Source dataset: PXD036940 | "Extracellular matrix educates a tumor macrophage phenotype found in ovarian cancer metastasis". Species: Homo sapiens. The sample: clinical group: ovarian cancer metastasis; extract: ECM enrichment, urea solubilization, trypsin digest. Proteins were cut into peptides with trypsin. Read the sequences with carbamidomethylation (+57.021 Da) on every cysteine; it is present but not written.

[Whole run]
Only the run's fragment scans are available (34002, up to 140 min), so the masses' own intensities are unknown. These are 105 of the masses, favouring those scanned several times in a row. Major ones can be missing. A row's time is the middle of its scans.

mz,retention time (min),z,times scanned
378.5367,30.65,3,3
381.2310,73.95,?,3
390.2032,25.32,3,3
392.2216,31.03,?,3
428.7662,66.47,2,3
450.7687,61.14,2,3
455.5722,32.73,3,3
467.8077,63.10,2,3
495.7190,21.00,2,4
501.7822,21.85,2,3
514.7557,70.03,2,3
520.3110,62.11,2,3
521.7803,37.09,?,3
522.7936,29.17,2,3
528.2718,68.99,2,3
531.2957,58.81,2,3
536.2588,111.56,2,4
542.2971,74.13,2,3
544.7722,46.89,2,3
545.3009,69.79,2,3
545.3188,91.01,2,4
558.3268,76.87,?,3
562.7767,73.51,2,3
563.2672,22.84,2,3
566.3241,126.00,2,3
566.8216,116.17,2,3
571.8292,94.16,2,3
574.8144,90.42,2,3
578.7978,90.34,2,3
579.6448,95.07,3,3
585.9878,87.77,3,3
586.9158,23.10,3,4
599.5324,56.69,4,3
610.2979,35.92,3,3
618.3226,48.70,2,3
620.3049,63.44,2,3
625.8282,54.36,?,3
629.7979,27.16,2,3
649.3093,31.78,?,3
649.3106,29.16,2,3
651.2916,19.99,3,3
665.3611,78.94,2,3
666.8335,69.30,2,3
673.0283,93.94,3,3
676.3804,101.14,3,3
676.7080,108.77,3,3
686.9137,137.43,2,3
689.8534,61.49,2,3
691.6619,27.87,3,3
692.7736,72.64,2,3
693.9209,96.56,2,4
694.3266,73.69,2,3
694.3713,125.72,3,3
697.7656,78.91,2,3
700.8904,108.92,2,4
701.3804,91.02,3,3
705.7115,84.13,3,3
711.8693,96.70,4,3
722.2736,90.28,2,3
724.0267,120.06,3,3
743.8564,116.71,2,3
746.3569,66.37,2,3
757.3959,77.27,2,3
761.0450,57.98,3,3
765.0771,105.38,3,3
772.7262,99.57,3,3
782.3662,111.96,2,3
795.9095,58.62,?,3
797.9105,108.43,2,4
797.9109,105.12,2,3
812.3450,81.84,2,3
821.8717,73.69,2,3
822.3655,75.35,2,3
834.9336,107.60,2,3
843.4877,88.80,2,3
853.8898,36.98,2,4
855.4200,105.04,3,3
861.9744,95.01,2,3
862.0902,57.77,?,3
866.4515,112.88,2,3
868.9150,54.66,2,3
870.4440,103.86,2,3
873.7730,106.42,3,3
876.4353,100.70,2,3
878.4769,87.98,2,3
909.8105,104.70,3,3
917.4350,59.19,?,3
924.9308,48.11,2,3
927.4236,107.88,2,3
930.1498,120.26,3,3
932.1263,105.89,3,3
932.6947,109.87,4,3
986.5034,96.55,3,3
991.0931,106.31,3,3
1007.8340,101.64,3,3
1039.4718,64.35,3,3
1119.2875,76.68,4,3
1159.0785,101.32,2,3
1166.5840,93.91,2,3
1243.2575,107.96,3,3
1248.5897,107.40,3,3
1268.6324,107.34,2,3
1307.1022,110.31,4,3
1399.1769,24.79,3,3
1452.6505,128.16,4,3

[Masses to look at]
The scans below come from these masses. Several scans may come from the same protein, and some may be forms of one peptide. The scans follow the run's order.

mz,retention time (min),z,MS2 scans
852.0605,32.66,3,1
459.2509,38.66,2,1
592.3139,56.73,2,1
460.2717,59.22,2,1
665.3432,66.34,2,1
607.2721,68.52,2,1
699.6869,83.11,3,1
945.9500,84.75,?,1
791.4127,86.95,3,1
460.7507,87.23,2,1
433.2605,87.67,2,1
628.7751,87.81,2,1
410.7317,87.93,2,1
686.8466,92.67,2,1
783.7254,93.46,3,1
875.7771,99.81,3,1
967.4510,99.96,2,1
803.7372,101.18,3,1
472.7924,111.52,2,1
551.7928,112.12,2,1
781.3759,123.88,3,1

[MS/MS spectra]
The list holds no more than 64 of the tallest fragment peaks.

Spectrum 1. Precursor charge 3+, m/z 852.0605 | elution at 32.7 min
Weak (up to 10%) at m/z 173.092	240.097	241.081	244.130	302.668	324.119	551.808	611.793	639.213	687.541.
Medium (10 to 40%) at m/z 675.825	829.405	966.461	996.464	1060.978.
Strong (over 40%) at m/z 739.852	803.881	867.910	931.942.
Best candidate: RAACEQLHQQQQQQQEETAAAT
Confidence: 90%
Alternative assignments: none close
Protein: Transcriptional activator protein Pur-alpha (PURA, Q00577)
Ions assigned: 867.910 (b(14)^2); 931.942 (b(15)^2); 803.881 (b(13)^2); 739.852 (b(12)^2); 966.461 (b(8)); 1060.978 (b(17)^2); 675.825 (b(11)^2); 996.464 (b(16)^2); 829.405 (b(7)); 611.793 (b(10)^2); 244.130 (y(3)-H2O); 173.092 (y(2)-H2O)

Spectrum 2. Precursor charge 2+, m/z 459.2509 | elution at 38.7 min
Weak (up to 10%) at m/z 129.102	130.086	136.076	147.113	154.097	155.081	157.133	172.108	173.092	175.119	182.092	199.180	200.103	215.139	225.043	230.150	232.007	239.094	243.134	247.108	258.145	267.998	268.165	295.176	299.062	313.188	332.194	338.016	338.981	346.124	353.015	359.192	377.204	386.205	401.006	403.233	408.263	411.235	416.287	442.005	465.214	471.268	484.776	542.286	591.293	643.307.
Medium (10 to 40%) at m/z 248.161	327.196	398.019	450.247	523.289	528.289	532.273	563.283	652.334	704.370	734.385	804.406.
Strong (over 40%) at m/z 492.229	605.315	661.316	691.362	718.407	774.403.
Best candidate: QAILDETK
Confidence: 99%
Alternative assignments: none close
Protein: Annexin A1 (ANXA1, P04083)
Ions assigned: 605.315 (y(5)); 718.407 (y(6)); 492.229 (y(4)); 523.289 (b(5)-H2O); 450.247 (p-H2O^2); 652.334 (b(6)-H2O); 248.161 (y(2)); 359.192 (y(3)-H2O); 377.204 (y(3)); 147.113 (y(1)); 182.092 (b(2)-H2O); 295.176 (b(3)-H2O); 129.102 (y(1)-H2O); 200.103 (b(2)); 408.263 (b(4)-H2O); 230.150 (y(2)-H2O); 130.086 (y(1)-NH3); 313.188 (b(3)); 346.124 (internal-DET); 172.108 (a(2))

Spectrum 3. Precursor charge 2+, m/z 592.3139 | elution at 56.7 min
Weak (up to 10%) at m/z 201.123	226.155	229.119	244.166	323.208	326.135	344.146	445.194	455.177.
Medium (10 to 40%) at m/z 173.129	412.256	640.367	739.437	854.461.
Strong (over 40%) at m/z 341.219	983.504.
Best candidate: SIEDVEVAPPK
Confidence: 99%
Alternative assignments: none close
Protein: All-trans-retinol dehydrogenase [NAD(+)] ADH1B (ADH1B, P00325)
Ions assigned: 983.504 (y(9)); 341.219 (y(3)); 854.461 (y(8)); 173.129 (a(2)); 640.367 (y(6)); 739.437 (y(7)); 412.256 (y(4)); 201.123 (b(2)); 244.166 (y(2)); 344.146 (internal-EDV); 445.194 (b(4)); 323.208 (y(3)-H2O); 326.135 (internal-EDV-H2O); 226.155 (y(2)-H2O); 229.119 (internal-VE)

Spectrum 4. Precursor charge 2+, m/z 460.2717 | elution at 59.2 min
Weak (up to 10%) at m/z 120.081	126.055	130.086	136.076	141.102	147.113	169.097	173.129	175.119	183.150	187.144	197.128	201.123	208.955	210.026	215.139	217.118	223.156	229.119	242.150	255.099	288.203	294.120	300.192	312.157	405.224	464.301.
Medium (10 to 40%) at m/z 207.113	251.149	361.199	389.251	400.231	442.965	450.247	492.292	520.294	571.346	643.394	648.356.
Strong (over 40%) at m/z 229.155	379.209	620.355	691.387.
Best candidate: LQHIQAPL
Confidence: 95%
Alternative assignments: none close
Protein: Thiol S-methyltransferase TMT1A (TMT1A, Q9H8H3)
Ions assigned: 691.387 (b(6)); 229.155 (y(2)); 379.209 (b(3)); 620.355 (b(5)); 492.292 (b(4)); 361.199 (b(3)-H2O); 450.247 (internal-HIQA); 251.149 (internal-HI); 464.301 (a(4)); 223.156 (internal-HI-CO); 300.192 (y(3)); 242.150 (b(2)); 169.097 (internal-AP); 141.102 (internal-AP-CO)

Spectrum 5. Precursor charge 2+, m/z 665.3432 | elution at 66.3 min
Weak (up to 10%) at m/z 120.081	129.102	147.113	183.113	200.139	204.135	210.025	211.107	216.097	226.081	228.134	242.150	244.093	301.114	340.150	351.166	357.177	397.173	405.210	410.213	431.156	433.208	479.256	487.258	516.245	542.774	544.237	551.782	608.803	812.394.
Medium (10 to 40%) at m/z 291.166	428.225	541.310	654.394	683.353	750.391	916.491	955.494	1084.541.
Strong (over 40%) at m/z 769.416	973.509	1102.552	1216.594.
Best candidate: INEGFDLLHSGK
Confidence: 99%
Alternative assignments: none close
Protein: All-trans-retinol dehydrogenase [NAD(+)] ADH1B (ADH1B, P00325) (or a close relative)
Ions assigned: 973.509 (y(9)); 1102.552 (y(10)); 769.416 (y(7)); 1216.594 (y(11)); 1084.541 (y(10)-H2O); 916.491 (y(8)); 428.225 (y(4)); 654.394 (y(6)); 541.310 (y(5)); 955.494 (y(9)-H2O); 291.166 (y(3)); 228.134 (b(2)); 410.213 (y(4)-H2O); 542.774 (y(10)-H2O^2); 244.093 (internal-NE); 608.803 (y(11)^2); 397.173 (b(4)-NH3); 211.107 (b(2)-NH3); 357.177 (b(3)); 301.114 (internal-NEG); 544.237 (b(5)-NH3); 551.782 (y(10)^2); 340.150 (b(3)-NH3); 487.258 (y(9)^2); 226.081 (internal-NE-H2O); 204.135 (y(2)); 120.081 (imm(F)); 216.097 (internal-NE-CO); 200.139 (a(2)); 433.208 (internal-GFDL); 147.113 (y(1)); 129.102 (y(1)-H2O)

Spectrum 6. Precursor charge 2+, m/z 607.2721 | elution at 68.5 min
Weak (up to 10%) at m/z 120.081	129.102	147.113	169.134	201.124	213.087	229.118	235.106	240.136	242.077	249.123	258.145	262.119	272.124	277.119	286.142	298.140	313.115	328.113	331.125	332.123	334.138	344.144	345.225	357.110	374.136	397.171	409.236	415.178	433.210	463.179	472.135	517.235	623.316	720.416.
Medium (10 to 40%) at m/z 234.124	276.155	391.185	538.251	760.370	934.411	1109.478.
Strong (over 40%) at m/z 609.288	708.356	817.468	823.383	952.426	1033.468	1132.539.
Best candidate: NFEDVAFDEK
Confidence: 99%
Alternative assignments: none close
Protein: Protein disulfide-isomerase (P4HB, P07237)
Ions assigned: 952.426 (y(8)); 823.383 (y(7)); 609.288 (y(5)); 708.356 (y(6)); 934.411 (y(8)-H2O); 234.124 (a(2)); 538.251 (y(4)); 391.185 (y(3)); 276.155 (y(2)); 258.145 (y(2)-H2O); 120.081 (imm(F)); 262.119 (b(2)); 334.138 (internal-AFD); 344.144 (internal-EDV); 433.210 (internal-DVAF); 463.179 (internal-AFDE); 249.123 (internal-FE-CO); 374.136 (b(3)-NH3); 286.142 (internal-DVA); 277.119 (internal-FE); 129.102 (y(1)-H2O); 147.113 (y(1))

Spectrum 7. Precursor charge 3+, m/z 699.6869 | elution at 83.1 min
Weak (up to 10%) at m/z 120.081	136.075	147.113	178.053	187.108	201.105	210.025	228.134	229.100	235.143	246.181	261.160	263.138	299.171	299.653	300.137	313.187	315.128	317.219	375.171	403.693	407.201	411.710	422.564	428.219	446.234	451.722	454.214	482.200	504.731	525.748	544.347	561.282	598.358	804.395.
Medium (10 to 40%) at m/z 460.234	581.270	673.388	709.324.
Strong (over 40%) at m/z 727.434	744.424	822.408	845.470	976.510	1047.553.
Best candidate: TDQHVQLPMAMTAENLAVK
Confidence: 99%
Alternative assignments: none close
Protein: 3-ketoacyl-CoA thiolase, mitochondrial (ACAA2, P42765)
Ions assigned: 822.408 (b(7)); 845.470 (y(8)); 1047.553 (y(10)); 976.510 (y(9)); 744.424 (y(7)); 709.324 (b(6)); 673.388 (y(6)); 581.270 (b(5)); 460.234 (b(8)^2); 482.200 (b(4)); 544.347 (y(5)); 804.395 (b(7)-H2O); 561.282 (b(10)^2); 299.171 (internal-NLA); 229.100 (internal-PM); 228.134 (internal-VQ); 300.137 (internal-PMA); 246.181 (y(2)); 451.722 (b(8)-NH3^2); 525.748 (b(9)^2); 147.113 (y(1)); 201.105 (internal-PM-CO); 317.219 (y(3)); 411.710 (b(7)^2); 375.171 (internal-AMTA); 315.128 (internal-AEN)

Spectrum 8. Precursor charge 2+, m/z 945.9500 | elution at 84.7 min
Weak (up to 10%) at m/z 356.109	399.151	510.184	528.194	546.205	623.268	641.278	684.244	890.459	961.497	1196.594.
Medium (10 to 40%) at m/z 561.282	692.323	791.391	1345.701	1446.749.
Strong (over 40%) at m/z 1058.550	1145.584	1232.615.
Best candidate: EEDATLSSPAVVMPTMGR
Confidence: 99%
Alternative assignments: none close
Protein: Methylmalonate-semialdehyde/malonate-semialdehyde dehydrogenase [acylating], mitochondrial (ALDH6A1, Q02252)
Ions assigned: 1058.550 (y(10)); 1232.615 (y(12)); 1145.584 (y(11)); 1345.701 (y(13)); 1446.749 (y(14)); 791.391 (y(7)); 692.323 (y(6)); 561.282 (y(5)); 890.459 (y(8)); 528.194 (b(5)-H2O); 961.497 (y(9)); 356.109 (b(3)-H2O); 641.278 (b(6)-H2O); 546.205 (b(5))

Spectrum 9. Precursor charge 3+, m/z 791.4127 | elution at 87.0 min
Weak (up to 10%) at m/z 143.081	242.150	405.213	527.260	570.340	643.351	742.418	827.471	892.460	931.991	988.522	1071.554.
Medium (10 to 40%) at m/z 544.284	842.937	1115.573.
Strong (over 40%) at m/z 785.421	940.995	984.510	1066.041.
Best candidate: (carb)-VVYSPVDGTRPSESIVVPGNTR
Confidence: 35%
Alternative assignments: none close
Protein: Collagen alpha-1(XII) chain (COL12A1, Q99715), if the peptide is right
Ions assigned: 940.995 (y(18)^2); 1066.041 (y(20)^2); 984.510 (y(19)^2); 785.421 (y(15)^2); 1115.573 (y(21)^2); 842.937 (y(16)^2); 544.284 (y(5)); 742.418 (y(7)); 242.150 (b(2)); 643.351 (y(6)); 892.460 (y(17)^2); 931.991 (y(18)-H2O^2); 405.213 (b(3)); 143.081 (b(1)); 527.260 (y(5)-NH3)

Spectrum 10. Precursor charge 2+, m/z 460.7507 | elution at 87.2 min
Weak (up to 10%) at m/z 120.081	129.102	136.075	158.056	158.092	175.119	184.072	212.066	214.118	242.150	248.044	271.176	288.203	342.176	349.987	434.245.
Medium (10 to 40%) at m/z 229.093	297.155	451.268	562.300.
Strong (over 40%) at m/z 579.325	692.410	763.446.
Best candidate: NNLQRYI
Confidence: 80%
Alternative assignments: NNLQYRI, probability 10%
Protein: Clathrin heavy chain 2 (CLTCL1, P53675), if the peptide is right
Ions assigned (first sequence): 579.325 (y(4)); 692.410 (y(5)); 451.268 (y(3)); 562.300 (y(4)-NH3); 229.093 (b(2)); 136.075 (imm(Y)); 212.066 (b(2)-NH3); 342.176 (b(3)); 242.150 (internal-LQ)

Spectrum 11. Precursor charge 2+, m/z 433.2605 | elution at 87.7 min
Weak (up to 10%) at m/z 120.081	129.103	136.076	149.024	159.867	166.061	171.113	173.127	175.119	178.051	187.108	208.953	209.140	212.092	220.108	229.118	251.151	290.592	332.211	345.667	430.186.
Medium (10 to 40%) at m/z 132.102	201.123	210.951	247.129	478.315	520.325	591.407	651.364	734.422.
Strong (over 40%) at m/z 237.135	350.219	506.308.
Best candidate: VHLVGIDI
Confidence: 98%
Alternative assignments: none close
Protein: Eukaryotic translation initiation factor 5A-1 (EIF5A, P63241) (or a close relative)
Ions assigned: 350.219 (b(3)); 506.308 (b(5)); 237.135 (b(2)); 734.422 (b(7)); 247.129 (y(2)); 478.315 (a(5)); 132.102 (y(1)); 251.151 (internal-HL); 332.211 (b(3)-H2O); 229.118 (y(2)-H2O); 209.140 (a(2)); 171.113 (internal-GI)

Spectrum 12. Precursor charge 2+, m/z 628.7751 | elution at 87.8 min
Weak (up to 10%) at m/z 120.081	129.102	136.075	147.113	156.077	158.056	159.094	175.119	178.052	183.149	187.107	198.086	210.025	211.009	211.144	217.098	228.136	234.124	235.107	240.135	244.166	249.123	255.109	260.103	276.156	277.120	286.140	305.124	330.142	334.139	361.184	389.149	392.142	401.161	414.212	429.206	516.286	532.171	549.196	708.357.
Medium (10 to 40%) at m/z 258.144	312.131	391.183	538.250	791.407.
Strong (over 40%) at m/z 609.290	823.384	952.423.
Against scan 6, the neutral mass is about 43.01 Da heavier. Recurring here: that scan's y(1), y(2), y(3), y(4), y(5), y(6), y(7) and y(8). Moved by the same mass: that scan's b(2) to 305.124.
Best candidate: (carb)-NFEDVAFDEK
Confidence: 85%
Alternative assignments: none close
Protein: Protein disulfide-isomerase (P4HB, P07237)
Ions assigned: 823.384 (y(7)); 952.423 (y(8)); 609.290 (y(5)); 538.250 (y(4)); 391.183 (y(3)); 258.144 (y(2)-H2O); 708.357 (y(6)); 276.156 (y(2)); 158.056 (b(1)); 549.196 (b(4)); 305.124 (b(2)); 392.142 (internal-FED); 120.081 (imm(F)); 532.171 (b(4)-NH3); 334.139 (internal-AFD); 286.140 (internal-DVA); 129.102 (y(1)-H2O); 249.123 (internal-FE-CO); 147.113 (y(1)); 277.120 (internal-FE)

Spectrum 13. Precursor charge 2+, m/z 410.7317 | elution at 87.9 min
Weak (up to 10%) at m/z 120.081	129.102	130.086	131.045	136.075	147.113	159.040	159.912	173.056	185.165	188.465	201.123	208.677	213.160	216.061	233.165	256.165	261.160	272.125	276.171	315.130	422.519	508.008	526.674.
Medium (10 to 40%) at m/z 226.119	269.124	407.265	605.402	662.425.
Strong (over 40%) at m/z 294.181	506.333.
Best candidate: (carb)-DGVVLFK
Confidence: 90%
Alternative assignments: none close
Protein: Protein disulfide-isomerase (P4HB, P07237)
Ions assigned: 506.333 (y(4)); 294.181 (y(2)); 662.425 (y(6)); 407.265 (y(3)); 605.402 (y(5)); 147.113 (y(1)); 256.165 (internal-GVV); 213.160 (internal-VL); 131.045 (a(1)); 159.040 (b(1)); 129.102 (y(1)-H2O); 120.081 (imm(F)); 315.130 (b(3)); 276.171 (y(2)-H2O); 130.086 (y(1)-NH3); 216.061 (b(2)); 233.165 (internal-LF-CO); 185.165 (internal-VL-CO); 261.160 (internal-LF)

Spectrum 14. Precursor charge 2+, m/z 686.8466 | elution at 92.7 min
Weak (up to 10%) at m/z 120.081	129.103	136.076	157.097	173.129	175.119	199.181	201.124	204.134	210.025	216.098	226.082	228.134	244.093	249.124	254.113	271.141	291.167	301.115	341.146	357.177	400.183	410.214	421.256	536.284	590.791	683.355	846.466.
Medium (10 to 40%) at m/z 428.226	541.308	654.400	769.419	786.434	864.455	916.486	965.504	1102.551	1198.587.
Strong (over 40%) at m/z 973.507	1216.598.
Against scan 5, the neutral mass is about 43.01 Da heavier. Recurring here: scan 5's y(4), y(5), y(6), y(7), y(8), y(9), y(10) and y(11). Shifted by that mass: scan 5's b(2) to 271.141, b(3) to 400.183.
Best candidate: (carb)-INEGFDLLHSGK
Confidence: 80%
Alternative assignments: none close
Protein: All-trans-retinol dehydrogenase [NAD(+)] ADH1B (ADH1B, P00325) (or a close relative), if the peptide is right
Ions assigned: 973.507 (y(9)); 1216.598 (y(11)); 769.419 (y(7)); 1102.551 (y(10)); 916.486 (y(8)); 1198.587 (y(11)-H2O); 428.226 (y(4)); 654.400 (y(6)); 541.308 (y(5)); 291.167 (y(3)); 129.103 (a(1)); 410.214 (y(4)-H2O); 244.093 (internal-NE); 271.141 (b(2)); 157.097 (b(1)); 301.115 (internal-NEG); 226.082 (internal-NE-H2O); 400.183 (b(3)); 216.098 (internal-NE-CO); 120.081 (imm(F)); 204.134 (y(2)); 254.113 (b(2)-NH3)

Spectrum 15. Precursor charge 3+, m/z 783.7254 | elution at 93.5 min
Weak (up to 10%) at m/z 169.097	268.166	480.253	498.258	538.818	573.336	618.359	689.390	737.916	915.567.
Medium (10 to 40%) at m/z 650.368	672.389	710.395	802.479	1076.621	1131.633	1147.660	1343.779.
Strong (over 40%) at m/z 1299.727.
Best candidate: AEDPSNNFMPVAGPLVHLSTPR
Confidence: 90%
Alternative assignments: none close
Protein: Methylcrotonoyl-CoA carboxylase subunit alpha, mitochondrial (MCCC1, Q96RQ3)
Ions assigned: 1343.779 (y(13)); 1076.621 (y(10)); 1147.660 (y(11)); 672.389 (y(13)^2); 710.395 (y(6)); 573.336 (y(5)); 737.916 (y(14)^2); 538.818 (y(10)^2); 268.166 (internal-PVA)

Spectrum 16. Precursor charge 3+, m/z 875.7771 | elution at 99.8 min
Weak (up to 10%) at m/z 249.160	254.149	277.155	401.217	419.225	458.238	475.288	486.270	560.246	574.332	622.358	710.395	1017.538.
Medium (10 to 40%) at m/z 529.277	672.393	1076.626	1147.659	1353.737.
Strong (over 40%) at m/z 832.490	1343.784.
Compared with scan 15, this peptide measures about 276.16 Da heavier. Recurring here: that scan's y(6), y(10), y(11), y(13) and y(13)^2.
Best candidate: IYAEDPSNNFMPVAGPLVHLSTPR
Confidence: 90%
Alternative assignments: none close
Protein: Methylcrotonoyl-CoA carboxylase subunit alpha, mitochondrial (MCCC1, Q96RQ3)
Ions assigned: 1343.784 (y(13)); 1076.626 (y(10)); 1147.659 (y(11)); 672.393 (y(13)^2); 1017.538 (y(19)^2); 710.395 (y(6)); 574.332 (y(11)^2); 560.246 (internal-PSNNF); 249.160 (a(2)); 277.155 (b(2))

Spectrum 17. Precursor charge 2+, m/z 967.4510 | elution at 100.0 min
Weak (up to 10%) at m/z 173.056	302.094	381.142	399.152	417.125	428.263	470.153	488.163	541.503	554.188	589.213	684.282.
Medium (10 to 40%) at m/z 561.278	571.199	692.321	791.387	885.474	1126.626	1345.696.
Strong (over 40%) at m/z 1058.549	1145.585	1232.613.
Relative to scan 8, the neutral mass is about 43.00 Da heavier. Shared peaks include scan 8's y(5), y(6), y(7), y(10), y(11), y(12) and y(13). Moved by the same mass: scan 8's b(5) to 589.213.
Best candidate: (carb)-EEDATLSSPAVVMPTMGR
Confidence: 85%
Alternative assignments: none close
Protein: Methylmalonate-semialdehyde/malonate-semialdehyde dehydrogenase [acylating], mitochondrial (ALDH6A1, Q02252)
Ions assigned: 1232.613 (y(12)); 1058.549 (y(10)); 1145.585 (y(11)); 1345.696 (y(13)); 571.199 (b(5)-H2O); 692.321 (y(6)); 561.278 (y(5)); 791.387 (y(7)); 417.125 (b(3)); 488.163 (b(4)); 684.282 (b(6)-H2O); 589.213 (b(5)); 173.056 (b(1)); 470.153 (b(4)-H2O); 302.094 (b(2))

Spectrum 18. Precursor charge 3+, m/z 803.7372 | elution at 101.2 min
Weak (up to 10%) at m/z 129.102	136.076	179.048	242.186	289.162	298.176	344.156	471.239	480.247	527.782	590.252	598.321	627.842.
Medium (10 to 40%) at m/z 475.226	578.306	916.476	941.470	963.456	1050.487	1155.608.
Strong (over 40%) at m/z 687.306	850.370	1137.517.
Best candidate: no confident match

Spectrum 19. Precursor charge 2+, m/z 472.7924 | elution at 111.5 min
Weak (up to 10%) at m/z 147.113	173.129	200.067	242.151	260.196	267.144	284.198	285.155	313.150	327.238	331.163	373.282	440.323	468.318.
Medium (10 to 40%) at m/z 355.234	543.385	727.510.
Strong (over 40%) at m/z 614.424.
Best candidate: (carb)-SSIAGLLLK
Confidence: 85%
Alternative assignments: none close
Protein: Plectin (PLEC, Q15149)
Ions assigned: 614.424 (y(6)); 543.385 (y(5)); 727.510 (y(7)); 355.234 (internal-IAGL); 284.198 (internal-GLL); 242.151 (internal-IAG); 260.196 (y(2)); 313.150 (b(3)-H2O); 373.282 (y(3)); 200.067 (b(2)-H2O); 331.163 (b(3)); 147.113 (y(1))

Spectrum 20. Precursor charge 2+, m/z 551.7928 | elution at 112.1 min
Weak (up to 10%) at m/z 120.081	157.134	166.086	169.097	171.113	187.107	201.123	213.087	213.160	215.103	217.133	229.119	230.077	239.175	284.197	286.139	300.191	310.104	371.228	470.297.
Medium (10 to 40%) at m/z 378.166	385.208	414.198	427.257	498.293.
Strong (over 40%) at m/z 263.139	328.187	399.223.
Best candidate: VDIVAINDPF
Confidence: 99%
Alternative assignments: none close
Protein: Glyceraldehyde-3-phosphate dehydrogenase (GAPDH, P04406)
Ions assigned: 263.139 (y(2)); 328.187 (b(3)); 399.223 (internal-DIVA); 498.293 (b(5)); 378.166 (y(3)); 427.257 (b(4)); 414.198 (internal-AIND); 215.103 (b(2)); 470.297 (a(5)); 284.197 (internal-IVA); 213.087 (internal-DP); 229.119 (internal-DI); 230.077 (internal-ND); 300.191 (a(3)); 213.160 (internal-IV); 171.113 (internal-VA); 120.081 (imm(F)); 201.123 (internal-DI-CO); 166.086 (y(1)); 187.107 (a(2))

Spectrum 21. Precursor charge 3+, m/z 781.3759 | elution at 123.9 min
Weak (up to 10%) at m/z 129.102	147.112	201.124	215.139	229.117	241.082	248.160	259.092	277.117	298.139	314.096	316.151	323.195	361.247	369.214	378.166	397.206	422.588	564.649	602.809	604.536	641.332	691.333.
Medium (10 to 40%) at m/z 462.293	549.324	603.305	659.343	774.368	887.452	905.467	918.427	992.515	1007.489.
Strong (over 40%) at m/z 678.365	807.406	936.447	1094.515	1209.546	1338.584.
Best candidate: VESVFETLVEDSAEEESTLTK
Confidence: 99%
Alternative assignments: none close
Protein: Hypoxia up-regulated protein 1 (HYOU1, Q9Y4L1)
Ions assigned: 936.447 (y(8)); 1209.546 (y(11)); 1338.584 (y(12)); 1094.515 (y(10)); 678.365 (y(6)); 807.406 (y(7)); 1007.489 (y(9)); 774.368 (b(7)-H2O); 549.324 (y(5)); 918.427 (y(8)-H2O); 887.452 (b(8)-H2O); 462.293 (y(4)); 905.467 (b(8)); 298.139 (b(3)-H2O); 229.117 (b(2)); 691.333 (b(6)); 201.124 (a(2)); 361.247 (y(3)); 248.160 (y(2)); 277.117 (internal-FE); 397.206 (b(4)-H2O); 378.166 (internal-FET); 316.151 (b(3)); 241.082 (internal-EE-H2O); 215.139 (internal-TL); 259.092 (internal-EE); 147.112 (y(1)); 129.102 (y(1)-H2O)

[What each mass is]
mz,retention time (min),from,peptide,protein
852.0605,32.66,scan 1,RAACEQLHQQQQQQQEETAAAT,PURA
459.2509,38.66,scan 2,QAILDETK,ANXA1
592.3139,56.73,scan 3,SIEDVEVAPPK,ADH1B
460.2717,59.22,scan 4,LQHIQAPL,TMT1A
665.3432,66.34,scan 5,INEGFDLLHSGK,ADH1B (or a close relative)
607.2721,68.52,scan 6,NFEDVAFDEK,P4HB
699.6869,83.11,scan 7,TDQHVQLPMAMTAENLAVK,ACAA2
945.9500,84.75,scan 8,EEDATLSSPAVVMPTMGR,ALDH6A1
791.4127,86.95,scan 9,(carb)-VVYSPVDGTRPSESIVVPGNTR (only a guess),"COL12A1, if the peptide is right"
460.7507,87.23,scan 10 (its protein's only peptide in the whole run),NNLQRYI (uncertain),"CLTCL1, if the peptide is right (rests on one peptide)"
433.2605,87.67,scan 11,VHLVGIDI,EIF5A (or a close relative)
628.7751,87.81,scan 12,(carb)-NFEDVAFDEK,P4HB
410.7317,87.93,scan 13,(carb)-DGVVLFK,P4HB
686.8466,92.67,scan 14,(carb)-INEGFDLLHSGK (uncertain),"ADH1B (or a close relative), if the peptide is right"
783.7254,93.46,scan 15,AEDPSNNFMPVAGPLVHLSTPR,MCCC1
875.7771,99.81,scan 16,IYAEDPSNNFMPVAGPLVHLSTPR,MCCC1
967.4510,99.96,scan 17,(carb)-EEDATLSSPAVVMPTMGR,ALDH6A1
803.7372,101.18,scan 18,no label,-
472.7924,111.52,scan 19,(carb)-SSIAGLLLK,PLEC
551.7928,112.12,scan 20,VDIVAINDPF,GAPDH
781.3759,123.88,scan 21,VESVFETLVEDSAEEESTLTK,HYOU1

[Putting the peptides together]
- Scans 3 and 5: 2 peptides of All-trans-retinol dehydrogenase [NAD(+)] ADH1B (ADH1B, P00325). These scans cover residues 23-33 and 356-367 of its 375 residues. 1 of the peptides could also come from a close relative. Scan 14 may belong here too.
- Scans 6, 12 and 13: 2 peptides of Protein disulfide-isomerase (P4HB, P07237). These scans cover residues 201-207 and 376-385 of its 508 residues.
- Scans 15 and 16: 2 peptides of Methylcrotonoyl-CoA carboxylase subunit alpha, mitochondrial (MCCC1, Q96RQ3). These scans cover residues 386-409 of its 725 residues.